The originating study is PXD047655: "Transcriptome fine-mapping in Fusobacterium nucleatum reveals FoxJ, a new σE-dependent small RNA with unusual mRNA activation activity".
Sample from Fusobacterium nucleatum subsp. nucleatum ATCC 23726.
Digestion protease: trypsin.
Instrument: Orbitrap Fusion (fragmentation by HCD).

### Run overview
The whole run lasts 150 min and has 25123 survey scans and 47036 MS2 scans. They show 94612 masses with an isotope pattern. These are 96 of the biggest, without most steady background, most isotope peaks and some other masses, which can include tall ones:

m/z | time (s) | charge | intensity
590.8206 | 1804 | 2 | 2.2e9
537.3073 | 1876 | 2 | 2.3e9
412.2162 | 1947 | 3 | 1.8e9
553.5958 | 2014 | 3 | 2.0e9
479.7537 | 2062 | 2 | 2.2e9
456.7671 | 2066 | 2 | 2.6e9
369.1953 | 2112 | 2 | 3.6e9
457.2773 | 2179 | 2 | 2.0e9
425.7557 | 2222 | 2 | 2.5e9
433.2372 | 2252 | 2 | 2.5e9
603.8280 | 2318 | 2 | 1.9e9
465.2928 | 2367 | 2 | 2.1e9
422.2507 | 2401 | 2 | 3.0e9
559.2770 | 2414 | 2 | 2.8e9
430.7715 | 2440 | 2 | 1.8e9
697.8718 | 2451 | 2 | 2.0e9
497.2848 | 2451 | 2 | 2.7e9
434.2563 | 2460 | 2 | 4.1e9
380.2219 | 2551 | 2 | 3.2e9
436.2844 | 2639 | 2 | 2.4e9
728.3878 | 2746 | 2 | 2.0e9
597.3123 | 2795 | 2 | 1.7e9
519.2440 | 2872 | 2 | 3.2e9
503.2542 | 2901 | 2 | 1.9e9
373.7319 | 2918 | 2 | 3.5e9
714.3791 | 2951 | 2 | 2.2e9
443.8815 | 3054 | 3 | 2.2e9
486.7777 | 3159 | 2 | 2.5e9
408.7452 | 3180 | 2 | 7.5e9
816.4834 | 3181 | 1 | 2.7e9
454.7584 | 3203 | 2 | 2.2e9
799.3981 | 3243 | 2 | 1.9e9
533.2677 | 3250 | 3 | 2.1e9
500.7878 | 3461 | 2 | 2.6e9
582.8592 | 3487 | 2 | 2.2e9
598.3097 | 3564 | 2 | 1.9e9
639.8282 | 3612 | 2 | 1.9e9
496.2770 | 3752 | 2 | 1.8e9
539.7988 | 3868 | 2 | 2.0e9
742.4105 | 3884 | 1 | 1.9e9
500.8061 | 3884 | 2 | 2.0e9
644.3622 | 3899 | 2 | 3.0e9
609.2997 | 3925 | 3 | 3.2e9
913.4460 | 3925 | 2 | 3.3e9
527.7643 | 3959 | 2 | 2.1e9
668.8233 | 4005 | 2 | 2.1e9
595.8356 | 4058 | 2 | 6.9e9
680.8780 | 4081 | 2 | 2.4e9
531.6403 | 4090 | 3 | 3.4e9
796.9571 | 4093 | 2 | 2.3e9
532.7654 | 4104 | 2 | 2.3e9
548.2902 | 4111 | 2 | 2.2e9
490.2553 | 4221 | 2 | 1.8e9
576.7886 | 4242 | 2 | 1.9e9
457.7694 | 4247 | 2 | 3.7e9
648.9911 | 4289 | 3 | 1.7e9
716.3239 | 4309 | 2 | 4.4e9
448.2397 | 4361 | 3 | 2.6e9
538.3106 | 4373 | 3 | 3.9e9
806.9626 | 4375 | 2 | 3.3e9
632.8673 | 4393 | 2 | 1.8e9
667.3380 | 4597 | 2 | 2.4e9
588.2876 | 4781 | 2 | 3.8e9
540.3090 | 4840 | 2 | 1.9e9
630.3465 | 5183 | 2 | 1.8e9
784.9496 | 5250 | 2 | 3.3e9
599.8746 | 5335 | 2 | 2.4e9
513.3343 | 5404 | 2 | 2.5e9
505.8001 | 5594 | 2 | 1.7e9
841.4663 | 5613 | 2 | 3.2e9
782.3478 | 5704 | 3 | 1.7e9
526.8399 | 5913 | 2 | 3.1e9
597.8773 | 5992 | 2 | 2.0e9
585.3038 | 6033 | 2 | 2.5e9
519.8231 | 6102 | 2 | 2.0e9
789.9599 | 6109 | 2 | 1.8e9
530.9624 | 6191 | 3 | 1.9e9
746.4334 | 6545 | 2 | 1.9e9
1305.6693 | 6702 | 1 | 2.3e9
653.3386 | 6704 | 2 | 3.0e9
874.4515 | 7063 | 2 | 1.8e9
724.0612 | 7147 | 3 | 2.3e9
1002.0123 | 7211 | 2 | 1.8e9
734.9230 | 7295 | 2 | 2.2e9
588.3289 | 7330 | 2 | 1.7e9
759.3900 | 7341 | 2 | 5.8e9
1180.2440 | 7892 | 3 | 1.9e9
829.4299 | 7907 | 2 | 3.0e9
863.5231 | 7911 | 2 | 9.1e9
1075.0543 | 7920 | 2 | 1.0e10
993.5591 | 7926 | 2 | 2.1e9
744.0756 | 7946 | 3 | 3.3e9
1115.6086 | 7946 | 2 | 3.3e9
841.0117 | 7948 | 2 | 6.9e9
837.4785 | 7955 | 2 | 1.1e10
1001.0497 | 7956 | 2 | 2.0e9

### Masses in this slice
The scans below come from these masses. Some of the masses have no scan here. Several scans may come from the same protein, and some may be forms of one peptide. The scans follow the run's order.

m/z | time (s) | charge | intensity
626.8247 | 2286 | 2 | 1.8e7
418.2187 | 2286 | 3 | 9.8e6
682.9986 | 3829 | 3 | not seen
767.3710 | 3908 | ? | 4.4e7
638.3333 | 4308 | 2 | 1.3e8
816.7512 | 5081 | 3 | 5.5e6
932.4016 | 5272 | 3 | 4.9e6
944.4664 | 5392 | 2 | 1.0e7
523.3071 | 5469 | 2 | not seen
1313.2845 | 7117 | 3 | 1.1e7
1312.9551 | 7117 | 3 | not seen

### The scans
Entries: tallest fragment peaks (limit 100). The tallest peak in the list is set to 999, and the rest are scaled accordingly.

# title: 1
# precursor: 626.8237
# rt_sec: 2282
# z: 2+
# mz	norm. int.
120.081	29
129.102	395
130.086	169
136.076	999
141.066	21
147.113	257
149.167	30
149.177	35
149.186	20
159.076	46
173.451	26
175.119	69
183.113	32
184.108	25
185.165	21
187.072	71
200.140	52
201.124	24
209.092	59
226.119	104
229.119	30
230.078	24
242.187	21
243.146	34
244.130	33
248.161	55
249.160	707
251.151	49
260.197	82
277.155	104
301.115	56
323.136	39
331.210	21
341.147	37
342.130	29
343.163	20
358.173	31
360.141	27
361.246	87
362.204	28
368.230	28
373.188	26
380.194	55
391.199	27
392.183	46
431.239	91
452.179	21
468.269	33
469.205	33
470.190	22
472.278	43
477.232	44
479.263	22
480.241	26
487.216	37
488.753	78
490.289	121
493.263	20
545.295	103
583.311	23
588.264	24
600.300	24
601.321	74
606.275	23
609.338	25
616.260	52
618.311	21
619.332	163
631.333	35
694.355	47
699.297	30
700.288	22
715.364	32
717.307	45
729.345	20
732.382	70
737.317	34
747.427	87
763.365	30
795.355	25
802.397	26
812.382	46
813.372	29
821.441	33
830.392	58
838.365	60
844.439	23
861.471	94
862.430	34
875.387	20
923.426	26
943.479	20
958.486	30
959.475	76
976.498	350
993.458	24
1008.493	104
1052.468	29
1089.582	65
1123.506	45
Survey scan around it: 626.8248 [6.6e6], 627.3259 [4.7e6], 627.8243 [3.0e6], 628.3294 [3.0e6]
Ion assignments: 147.11 [y(1) +K]; 260.20 [y(2) +L]; 361.25 [y(3) +T]; 490.29 [y(4) +E]; 619.33 [y(5) +E]; 747.43 [y(6) +K]; 861.47 [y(7) +N]; 431.24 [y(7)^2+]; 976.50 [y(8) +D]; 488.75 [y(8)^2+]; 1089.58 [y(9) +L]; 545.30 [y(9)^2+]; 277.16 [b(2) +YL]; 392.18 [b(3) +D]; 763.37 [b(6) +NKE]; 993.46 [b(8) +ET]; 129.10 [y(1)-H2O]; 130.09 [y(1)-NH3]; 242.19 [y(2)-H2O]; 472.28 [y(4)-H2O]; 601.32 [y(5)-H2O]; 844.44 [y(7)-NH3]; 958.49 [y(8)-H2O]; 959.48 [y(8)-NH3]; 480.24 [y(8)-NH3^2+]; 875.39 [b(7)-NH3]; 249.16 [a(2)]; 618.31 [p-NH3^2+]; 201.12 [internal LD-CO]; 229.12 [internal LD]; 230.08 [internal DN]; 243.15 [internal NK]; 342.13 [internal EET-H2O]; 343.16 [internal LDN]; 358.17 [internal DNK]; 360.14 [internal EET]; 487.22 [internal DNKE]; 136.08 [immonium Y]
Call: YLDNKEETLK, probability 0.99

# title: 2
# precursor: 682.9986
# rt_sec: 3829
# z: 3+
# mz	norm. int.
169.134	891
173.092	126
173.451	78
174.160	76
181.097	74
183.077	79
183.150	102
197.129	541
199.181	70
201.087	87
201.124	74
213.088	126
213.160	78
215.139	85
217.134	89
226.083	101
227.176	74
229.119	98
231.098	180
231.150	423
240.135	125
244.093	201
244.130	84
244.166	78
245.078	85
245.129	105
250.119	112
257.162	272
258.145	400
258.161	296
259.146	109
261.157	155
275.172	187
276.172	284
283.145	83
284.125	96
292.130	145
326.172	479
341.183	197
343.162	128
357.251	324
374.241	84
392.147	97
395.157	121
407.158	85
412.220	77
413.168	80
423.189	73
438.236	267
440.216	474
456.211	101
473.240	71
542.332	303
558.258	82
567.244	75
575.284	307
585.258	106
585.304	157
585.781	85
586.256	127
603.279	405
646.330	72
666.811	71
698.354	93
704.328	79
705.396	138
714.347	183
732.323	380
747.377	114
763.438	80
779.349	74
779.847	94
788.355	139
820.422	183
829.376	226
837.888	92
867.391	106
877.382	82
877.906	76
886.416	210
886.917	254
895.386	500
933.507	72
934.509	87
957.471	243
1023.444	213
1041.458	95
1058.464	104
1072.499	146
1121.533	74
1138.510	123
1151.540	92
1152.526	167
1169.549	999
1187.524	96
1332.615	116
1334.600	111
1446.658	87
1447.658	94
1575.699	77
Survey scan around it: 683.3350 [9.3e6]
Ion assignments: 275.17 [y(2) +QK]; 438.24 [y(3) +Y]; 585.30 [y(4) +F]; 714.35 [y(5) +E]; 829.38 [y(6) +D]; 957.47 [y(7) +K]; 1072.50 [y(8) +D]; 1169.55 [y(9) +P]; 1332.62 [y(10) +Y]; 666.81 [y(10)^2+]; 1446.66 [y(11) +N]; 1575.70 [y(12) +E]; 788.36 [y(12)^2+]; 837.89 [y(13)^2+ +V]; 886.42 [y(14)^2+ +P]; 276.17 [b(2) +KF]; 886.92 [b(14)^2+]; 257.16 [y(2)-H2O]; 258.15 [y(2)-NH3]; 1151.54 [y(9)-H2O]; 1152.53 [y(9)-NH3]; 779.35 [y(12)-H2O^2+]; 779.85 [y(12)-NH3^2+]; 258.16 [b(2)-H2O]; 259.15 [b(2)-NH3]; 698.35 [b(6)-NH3]; 877.91 [b(14)-H2O^2+]; 326.17 [internal PVE]; 341.18 [internal PDK]; 343.16 [internal VEN]; 392.15 [internal DEF]; 407.16 [internal ENY]; 440.22 [internal PVEN]; 456.21 [internal PDKD]; 473.24 [internal FPVE]; 603.28 [internal PVENY]; 732.32 [internal PDKDEF]; 1447.66 [y(11) 13C]
Call: KFPVENYPDKDEFYQK, probability 0.99

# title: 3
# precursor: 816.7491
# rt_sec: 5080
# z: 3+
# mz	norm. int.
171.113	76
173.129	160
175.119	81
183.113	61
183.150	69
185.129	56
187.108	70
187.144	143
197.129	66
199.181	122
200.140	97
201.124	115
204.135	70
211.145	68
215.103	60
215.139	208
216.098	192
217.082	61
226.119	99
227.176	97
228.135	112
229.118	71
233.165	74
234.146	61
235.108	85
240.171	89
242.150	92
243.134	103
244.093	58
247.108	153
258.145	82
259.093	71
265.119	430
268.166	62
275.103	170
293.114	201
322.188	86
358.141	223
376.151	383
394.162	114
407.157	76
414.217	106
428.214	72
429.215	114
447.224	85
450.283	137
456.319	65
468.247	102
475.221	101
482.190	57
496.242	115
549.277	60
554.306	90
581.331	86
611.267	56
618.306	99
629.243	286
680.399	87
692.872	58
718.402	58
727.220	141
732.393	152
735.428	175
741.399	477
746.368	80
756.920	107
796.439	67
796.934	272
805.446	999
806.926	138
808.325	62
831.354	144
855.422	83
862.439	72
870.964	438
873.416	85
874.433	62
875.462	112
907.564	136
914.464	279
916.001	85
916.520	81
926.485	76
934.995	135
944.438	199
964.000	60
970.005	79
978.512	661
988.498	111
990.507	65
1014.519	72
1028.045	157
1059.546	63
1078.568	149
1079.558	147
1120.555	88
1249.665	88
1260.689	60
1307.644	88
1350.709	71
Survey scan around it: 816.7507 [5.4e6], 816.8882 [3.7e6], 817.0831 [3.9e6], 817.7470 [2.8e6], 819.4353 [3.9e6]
Ion assignments: 450.28 [y(3) +FRK]; 735.43 [y(5) +RE]; 756.92 [y(12)^2+]; 805.45 [y(13)^2+ +P]; 870.96 [y(14)^2+ +M]; 935.00 [y(15)^2+ +Q]; 978.51 [y(16)^2+ +S]; 1028.05 [y(17)^2+ +V]; 1078.57 [y(18)^2+ +T]; 293.11 [b(2) +EY]; 394.16 [b(3) +T]; 718.40 [y(5)-NH3]; 796.44 [y(13)-H2O^2+]; 796.93 [y(13)-NH3^2+]; 926.49 [y(15)-NH3^2+]; 970.01 [y(16)-NH3^2+]; 275.10 [b(2)-H2O]; 376.15 [b(3)-H2O]; 475.22 [b(4)-H2O]; 265.12 [a(2)]
Call: EYTVSQMPPLLQNPDREFRK, probability 0.90
Likely interfering peptide: AVYENILGYDGYEK [z=2] - 171.11 [b(2)]; 496.24 [y(4)]; 611.27 [y(5)]; 831.35 [y(7)]; 944.44 [y(8)]

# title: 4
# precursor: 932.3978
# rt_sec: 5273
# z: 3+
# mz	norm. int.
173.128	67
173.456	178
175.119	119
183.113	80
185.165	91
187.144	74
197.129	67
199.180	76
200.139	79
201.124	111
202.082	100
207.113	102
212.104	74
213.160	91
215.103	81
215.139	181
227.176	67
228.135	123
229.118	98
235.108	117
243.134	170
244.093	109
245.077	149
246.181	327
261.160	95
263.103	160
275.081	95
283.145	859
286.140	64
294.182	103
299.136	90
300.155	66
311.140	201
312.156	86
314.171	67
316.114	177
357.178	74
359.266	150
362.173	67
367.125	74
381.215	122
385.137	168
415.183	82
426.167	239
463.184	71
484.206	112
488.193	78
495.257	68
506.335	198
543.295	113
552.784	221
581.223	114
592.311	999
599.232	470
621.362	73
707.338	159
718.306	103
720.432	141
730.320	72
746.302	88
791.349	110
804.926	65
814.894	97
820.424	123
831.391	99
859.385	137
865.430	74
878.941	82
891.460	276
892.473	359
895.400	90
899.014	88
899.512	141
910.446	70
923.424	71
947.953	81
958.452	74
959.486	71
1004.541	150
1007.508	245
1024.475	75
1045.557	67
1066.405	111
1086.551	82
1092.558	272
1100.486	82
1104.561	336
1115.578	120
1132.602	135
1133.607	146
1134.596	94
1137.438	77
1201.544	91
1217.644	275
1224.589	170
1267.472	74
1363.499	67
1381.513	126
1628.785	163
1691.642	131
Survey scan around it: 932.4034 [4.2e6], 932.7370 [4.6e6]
Ion assignments: 246.18 [y(2) +VK]; 359.27 [y(3) +I]; 506.34 [y(4) +F]; 621.36 [y(5) +D]; 720.43 [y(6) +V]; 892.47 [y(8) +GD]; 1007.51 [y(9) +N(+0.98)]; 1104.56 [y(10) +P]; 552.78 [y(10)^2+]; 947.95 [y(17)^2+]; 311.14 [b(2) +YF]; 426.17 [b(3) +D]; 1691.64 [b(14)]; 495.26 [y(9)-H2O^2+]; 1086.55 [y(10)-H2O]; 283.15 [a(2)]; 299.14 [internal SNP]; 316.11 [internal DEA]; 362.17 [internal VDF]; 385.14 [internal PN(+0.98)GD]; 463.18 [internal FDEA]; 484.21 [internal PN(+0.98)GDV]; 599.23 [internal PN(+0.98)GDVD]
Call: YFDEAC(+57.02)DFRDGNSNPN(+0.98)GDVDFIVK, probability 0.90

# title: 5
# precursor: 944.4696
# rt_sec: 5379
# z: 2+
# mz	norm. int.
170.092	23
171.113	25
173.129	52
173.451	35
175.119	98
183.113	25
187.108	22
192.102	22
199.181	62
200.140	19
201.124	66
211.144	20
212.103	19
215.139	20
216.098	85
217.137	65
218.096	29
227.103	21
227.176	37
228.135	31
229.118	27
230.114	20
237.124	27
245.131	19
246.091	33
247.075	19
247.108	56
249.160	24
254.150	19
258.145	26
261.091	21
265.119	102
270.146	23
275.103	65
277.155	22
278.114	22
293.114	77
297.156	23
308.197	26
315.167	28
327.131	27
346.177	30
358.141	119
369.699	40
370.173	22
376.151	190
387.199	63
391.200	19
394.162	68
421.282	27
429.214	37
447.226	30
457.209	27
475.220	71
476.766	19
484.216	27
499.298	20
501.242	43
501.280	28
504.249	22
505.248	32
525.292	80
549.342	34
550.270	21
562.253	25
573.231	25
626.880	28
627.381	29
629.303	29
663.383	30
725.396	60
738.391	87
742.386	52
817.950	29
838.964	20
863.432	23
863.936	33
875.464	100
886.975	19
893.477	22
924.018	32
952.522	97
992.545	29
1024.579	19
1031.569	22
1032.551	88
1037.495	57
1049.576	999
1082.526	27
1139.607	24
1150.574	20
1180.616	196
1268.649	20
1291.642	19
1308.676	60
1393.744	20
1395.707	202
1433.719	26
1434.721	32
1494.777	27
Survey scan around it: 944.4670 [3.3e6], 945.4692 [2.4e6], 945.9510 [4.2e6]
Compared with scan 3, the neutral mass is about 560.30 Da lighter. Shared peaks include that scan's b(2) and b(3). Shifted by that mass, divided by the ion's charge: that scan's y(12)^2+ to 476.77 (y(8)^2+ here), y(13)^2+ to 525.29 (y(9)^2+ here).
Ion assignments: 175.12 [y(1) +R]; 387.20 [y(3) +PD]; 501.24 [y(4) +N]; 629.30 [y(5) +Q]; 742.39 [y(6) +L]; 952.52 [y(8) +PL]; 476.77 [y(8)^2+]; 1049.58 [y(9) +P]; 525.29 [y(9)^2+]; 1180.62 [y(10) +M]; 1308.68 [y(11) +Q]; 1395.71 [y(12) +S]; 1494.78 [y(13) +V]; 293.11 [b(2) +EY]; 394.16 [b(3) +T]; 370.17 [y(3)-NH3]; 484.22 [y(4)-NH3]; 1031.57 [y(9)-H2O]; 1032.55 [y(9)-NH3]; 1291.64 [y(11)-NH3]; 275.10 [b(2)-H2O]; 376.15 [b(3)-H2O]; 475.22 [b(4)-H2O]; 562.25 [b(5)-H2O]; 265.12 [a(2)]; 173.13 [internal TV-CO]; 183.11 [internal TV-H2O]; 187.11 [internal VS]; 199.18 [internal LL-CO]; 201.12 [internal TV]; 211.14 [internal PL]; 212.10 [internal NP]; 216.10 [internal SQ]; 227.18 [internal LL]; 297.16 [internal VSQ-H2O]; 308.20 [internal PPL]; 315.17 [internal VSQ]; 327.13 [internal NPD]; 421.28 [internal PPLL]; 549.34 [internal PPLLQ]; 663.38 [internal PPLLQN]
Call: EYTVSQMPPLLQNPDR, probability 0.99

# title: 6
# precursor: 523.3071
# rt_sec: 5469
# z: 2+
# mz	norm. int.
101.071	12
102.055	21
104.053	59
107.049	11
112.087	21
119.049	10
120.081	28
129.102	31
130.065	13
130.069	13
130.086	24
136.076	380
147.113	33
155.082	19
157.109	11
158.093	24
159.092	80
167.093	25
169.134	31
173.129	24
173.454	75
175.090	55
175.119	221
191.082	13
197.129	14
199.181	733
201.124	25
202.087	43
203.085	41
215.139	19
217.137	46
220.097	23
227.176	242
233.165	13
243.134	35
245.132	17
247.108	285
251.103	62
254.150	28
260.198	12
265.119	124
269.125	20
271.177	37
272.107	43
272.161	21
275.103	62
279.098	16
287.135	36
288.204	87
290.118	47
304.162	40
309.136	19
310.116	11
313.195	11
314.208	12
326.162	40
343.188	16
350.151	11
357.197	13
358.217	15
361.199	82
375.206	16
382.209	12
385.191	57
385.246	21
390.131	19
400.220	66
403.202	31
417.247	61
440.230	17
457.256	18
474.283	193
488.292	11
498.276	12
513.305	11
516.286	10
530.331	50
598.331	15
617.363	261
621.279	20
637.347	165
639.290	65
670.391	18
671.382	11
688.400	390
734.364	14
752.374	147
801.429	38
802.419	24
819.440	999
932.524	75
Ion assignments: 175.12 [y(1) +R]; 304.16 [y(2) +E]; 417.25 [y(3) +L]; 530.33 [y(4) +I]; 617.36 [y(5) +S]; 688.40 [y(6) +A]; 819.44 [y(7) +M]; 932.52 [y(8) +I]; 227.18 [b(2) +LI]; 358.22 [b(3) +M]; 516.29 [b(5) +AS]; 157.11 [y(1)-H2O]; 158.09 [y(1)-NH3]; 287.14 [y(2)-NH3]; 400.22 [y(3)-NH3]; 513.31 [y(4)-NH3]; 670.39 [y(6)-H2O]; 801.43 [y(7)-H2O]; 802.42 [y(7)-NH3]; 498.28 [b(5)-H2O]; 199.18 [a(2)]; 488.29 [a(5)]; 173.13 [internal SI-CO]; 175.09 [internal MA-CO]; 201.12 [internal SI]; 203.09 [internal MA]; 215.14 [internal LE-CO]; 217.14 [internal IM-CO]; 243.13 [internal LE]; 245.13 [internal IM]; 254.15 [internal ASI-H2O]; 272.11 [internal MAS-H2O]; 272.16 [internal ASI]; 290.12 [internal MAS]; 314.21 [internal SIL]; 385.25 [internal ASIL]; 403.20 [internal IMAS]; 102.06 [immonium E]; 104.05 [immonium M]; 112.09 [immonium R-NH3]
Call: LIMASILER, probability 0.99

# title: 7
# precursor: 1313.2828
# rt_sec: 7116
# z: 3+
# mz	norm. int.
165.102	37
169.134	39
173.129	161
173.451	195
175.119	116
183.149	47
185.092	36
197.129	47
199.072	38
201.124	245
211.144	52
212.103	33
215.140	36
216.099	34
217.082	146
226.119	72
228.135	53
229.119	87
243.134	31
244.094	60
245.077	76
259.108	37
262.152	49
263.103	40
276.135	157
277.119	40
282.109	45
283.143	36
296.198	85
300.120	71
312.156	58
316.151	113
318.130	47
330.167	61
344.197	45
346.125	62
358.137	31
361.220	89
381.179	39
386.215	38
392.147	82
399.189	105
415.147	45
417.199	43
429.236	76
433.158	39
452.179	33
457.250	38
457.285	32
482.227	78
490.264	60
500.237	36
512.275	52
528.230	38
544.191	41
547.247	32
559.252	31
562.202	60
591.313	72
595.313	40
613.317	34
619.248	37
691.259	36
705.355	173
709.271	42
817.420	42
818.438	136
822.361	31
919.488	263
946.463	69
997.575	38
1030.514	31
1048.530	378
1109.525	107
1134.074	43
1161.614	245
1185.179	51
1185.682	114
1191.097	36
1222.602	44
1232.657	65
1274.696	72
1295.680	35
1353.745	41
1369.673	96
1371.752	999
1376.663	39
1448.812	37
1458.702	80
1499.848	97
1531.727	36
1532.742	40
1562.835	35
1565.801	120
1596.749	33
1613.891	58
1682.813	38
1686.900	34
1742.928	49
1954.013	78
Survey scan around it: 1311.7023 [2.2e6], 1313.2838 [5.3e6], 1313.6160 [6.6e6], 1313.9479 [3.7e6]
Ion assignments: 175.12 [y(1) +R]; 262.15 [y(2) +S]; 361.22 [y(3) +V]; 490.26 [y(4) +E]; 591.31 [y(5) +T]; 705.36 [y(6) +N]; 818.44 [y(7) +L]; 919.49 [y(8) +T]; 1048.53 [y(9) +E]; 1161.61 [y(10) +I]; 1274.70 [y(11) +I]; 1371.75 [y(12) +P]; 1499.85 [y(13) +K]; 1613.89 [y(14) +N]; 1742.93 [y(15) +E]; 1376.66 [y(23)^2+]; 1531.73 [y(25)^2+ +FY]; 201.12 [b(2) +LS]; 429.24 [b(4) +ID]; 344.20 [y(3)-NH3]; 1030.51 [y(9)-H2O]; 1353.75 [y(12)-H2O]; 296.20 [b(3)-H2O]; 512.28 [b(5)-H2O]; 613.32 [b(6)-H2O]; 173.13 [a(2)]; 183.15 [internal PI-CO]; 197.13 [internal TL-H2O]; 199.07 [internal DT-H2O]; 211.14 [internal PI]; 215.14 [internal TL]; 216.10 [internal NT]; 217.08 [internal DT]; 228.14 [internal LN]; 229.12 [internal ID]; 243.13 [internal IE]; 244.09 [internal EN]; 245.08 [internal DE]; 259.11 [internal EF-H2O]; 263.10 [internal FD]; 277.12 [internal EF]; 300.12 [internal DTT-H2O]; 312.16 [internal IDT-H2O]; 316.15 [internal SID]; 318.13 [internal DTT]; 330.17 [internal IDT]; 346.13 [internal TDE]; 358.14 [internal NEN]; 392.15 [internal DEF]; 417.20 [internal SIDT]; 433.16 [internal DTTD]
Call: LSIDTTDEFYENENNFFDENKPIIETLNTEVSR as its M+1 isotope, probability 0.65 / LSIDTTDEFYENENN(+0.98)FFDENKPIIETLNTEVSR, probability 0.15 / LSIDTTDEFYENEN(+0.98)NFFDENKPIIETLNTEVSR, probability 0.05

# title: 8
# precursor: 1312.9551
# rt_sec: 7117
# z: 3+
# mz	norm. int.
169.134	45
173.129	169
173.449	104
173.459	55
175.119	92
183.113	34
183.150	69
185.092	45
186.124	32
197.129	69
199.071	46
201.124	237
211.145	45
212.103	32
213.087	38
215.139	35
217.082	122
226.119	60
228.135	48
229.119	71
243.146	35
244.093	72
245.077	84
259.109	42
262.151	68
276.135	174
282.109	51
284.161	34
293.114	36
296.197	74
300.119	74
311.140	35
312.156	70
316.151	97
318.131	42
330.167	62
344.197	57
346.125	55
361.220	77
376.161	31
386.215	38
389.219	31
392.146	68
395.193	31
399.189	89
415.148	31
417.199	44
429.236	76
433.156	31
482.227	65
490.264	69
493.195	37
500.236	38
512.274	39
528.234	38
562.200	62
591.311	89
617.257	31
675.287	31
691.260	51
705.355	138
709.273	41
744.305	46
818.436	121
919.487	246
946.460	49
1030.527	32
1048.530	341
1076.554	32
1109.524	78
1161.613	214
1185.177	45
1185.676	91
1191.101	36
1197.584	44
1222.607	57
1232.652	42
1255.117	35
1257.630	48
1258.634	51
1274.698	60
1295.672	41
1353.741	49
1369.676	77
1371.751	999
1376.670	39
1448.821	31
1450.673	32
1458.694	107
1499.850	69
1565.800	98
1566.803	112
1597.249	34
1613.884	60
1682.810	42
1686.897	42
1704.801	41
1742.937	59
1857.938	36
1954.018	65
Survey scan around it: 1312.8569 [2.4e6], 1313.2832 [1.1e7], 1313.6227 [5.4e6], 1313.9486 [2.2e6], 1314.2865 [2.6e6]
Ion assignments: 175.12 [y(1) +R]; 262.15 [y(2) +S]; 361.22 [y(3) +V]; 490.26 [y(4) +E]; 591.31 [y(5) +T]; 705.36 [y(6) +N]; 818.44 [y(7) +L]; 919.49 [y(8) +T]; 1048.53 [y(9) +E]; 1161.61 [y(10) +I]; 1274.70 [y(11) +I]; 1371.75 [y(12) +P]; 1499.85 [y(13) +K]; 1613.88 [y(14) +N]; 1742.94 [y(15) +E]; 1076.55 [y(18)^2+ +FFD]; 1255.12 [y(21)^2+ +ENN]; 1376.67 [y(23)^2+ +EN]; 201.12 [b(2) +LS]; 429.24 [b(4) +ID]; 344.20 [y(3)-NH3]; 1030.53 [y(9)-H2O]; 1353.74 [y(12)-H2O]; 183.11 [b(2)-H2O]; 296.20 [b(3)-H2O]; 512.27 [b(5)-H2O]; 173.13 [a(2)]; 183.15 [internal PI-CO]; 197.13 [internal TL-H2O]; 199.07 [internal DT-H2O]; 211.15 [internal PI]; 215.14 [internal TL]; 217.08 [internal DT]; 228.14 [internal LN]; 229.12 [internal ID]; 243.15 [internal NK]; 244.09 [internal EN]; 245.08 [internal DE]; 293.11 [internal YE]; 300.12 [internal DTT-H2O]; 311.14 [internal FY]; 312.16 [internal IDT-H2O]; 316.15 [internal SID]; 318.13 [internal DTT]; 330.17 [internal IDT]; 346.13 [internal TDE]; 376.16 [internal NNF]; 392.15 [internal DEF]; 417.20 [internal SIDT]; 433.16 [internal DTTD]; 493.20 [internal TDEF]
Call: LSIDTTDEFYENENNFFDENKPIIETLNTEVSR, probability 0.99

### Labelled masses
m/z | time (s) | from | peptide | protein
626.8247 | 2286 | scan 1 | YLDNKEETLK | Oligoendopeptidase, M3 family (D5RCF2)
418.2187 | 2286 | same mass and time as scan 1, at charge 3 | YLDNKEETLK | Oligoendopeptidase, M3 family (D5RCF2)
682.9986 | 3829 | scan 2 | KFPVENYPDKDEFYQK | mltG
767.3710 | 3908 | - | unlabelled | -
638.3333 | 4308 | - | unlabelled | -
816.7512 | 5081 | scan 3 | EYTVSQMPPLLQNPDREFRK | Oligoendopeptidase, M3 family (D5RCF2)
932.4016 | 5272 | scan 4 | YFDEAC(+57.02)DFRDGNSNPN(+0.98)GDVDFIVK | Oligoendopeptidase, M3 family (D5RCF2)
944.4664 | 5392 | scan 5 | EYTVSQMPPLLQNPDR | Oligoendopeptidase, M3 family (D5RCF2)
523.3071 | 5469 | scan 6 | LIMASILER | mltG
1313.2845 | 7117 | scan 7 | LSIDTTDEFYENENNFFDENKPIIETLNTEVSR as its M+1 isotope (modification uncertain) | Oligoendopeptidase, M3 family (D5RCF2)
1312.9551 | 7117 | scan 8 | LSIDTTDEFYENENNFFDENKPIIETLNTEVSR | Oligoendopeptidase, M3 family (D5RCF2)

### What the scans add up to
- Scans 1, 3, 4, 5, 7 and 8: 5 peptides of Oligoendopeptidase, M3 family (HMPREF0397_0887, D5RCF2). These scans cover residues 61-93, 155-174, 265-288 and 502-511 of its 559 residues.
- Scans 2 and 6: 2 peptides of Endolytic murein transglycosylase (mltG, D5RDE2). These scans cover residues 174-198 of its 310 residues.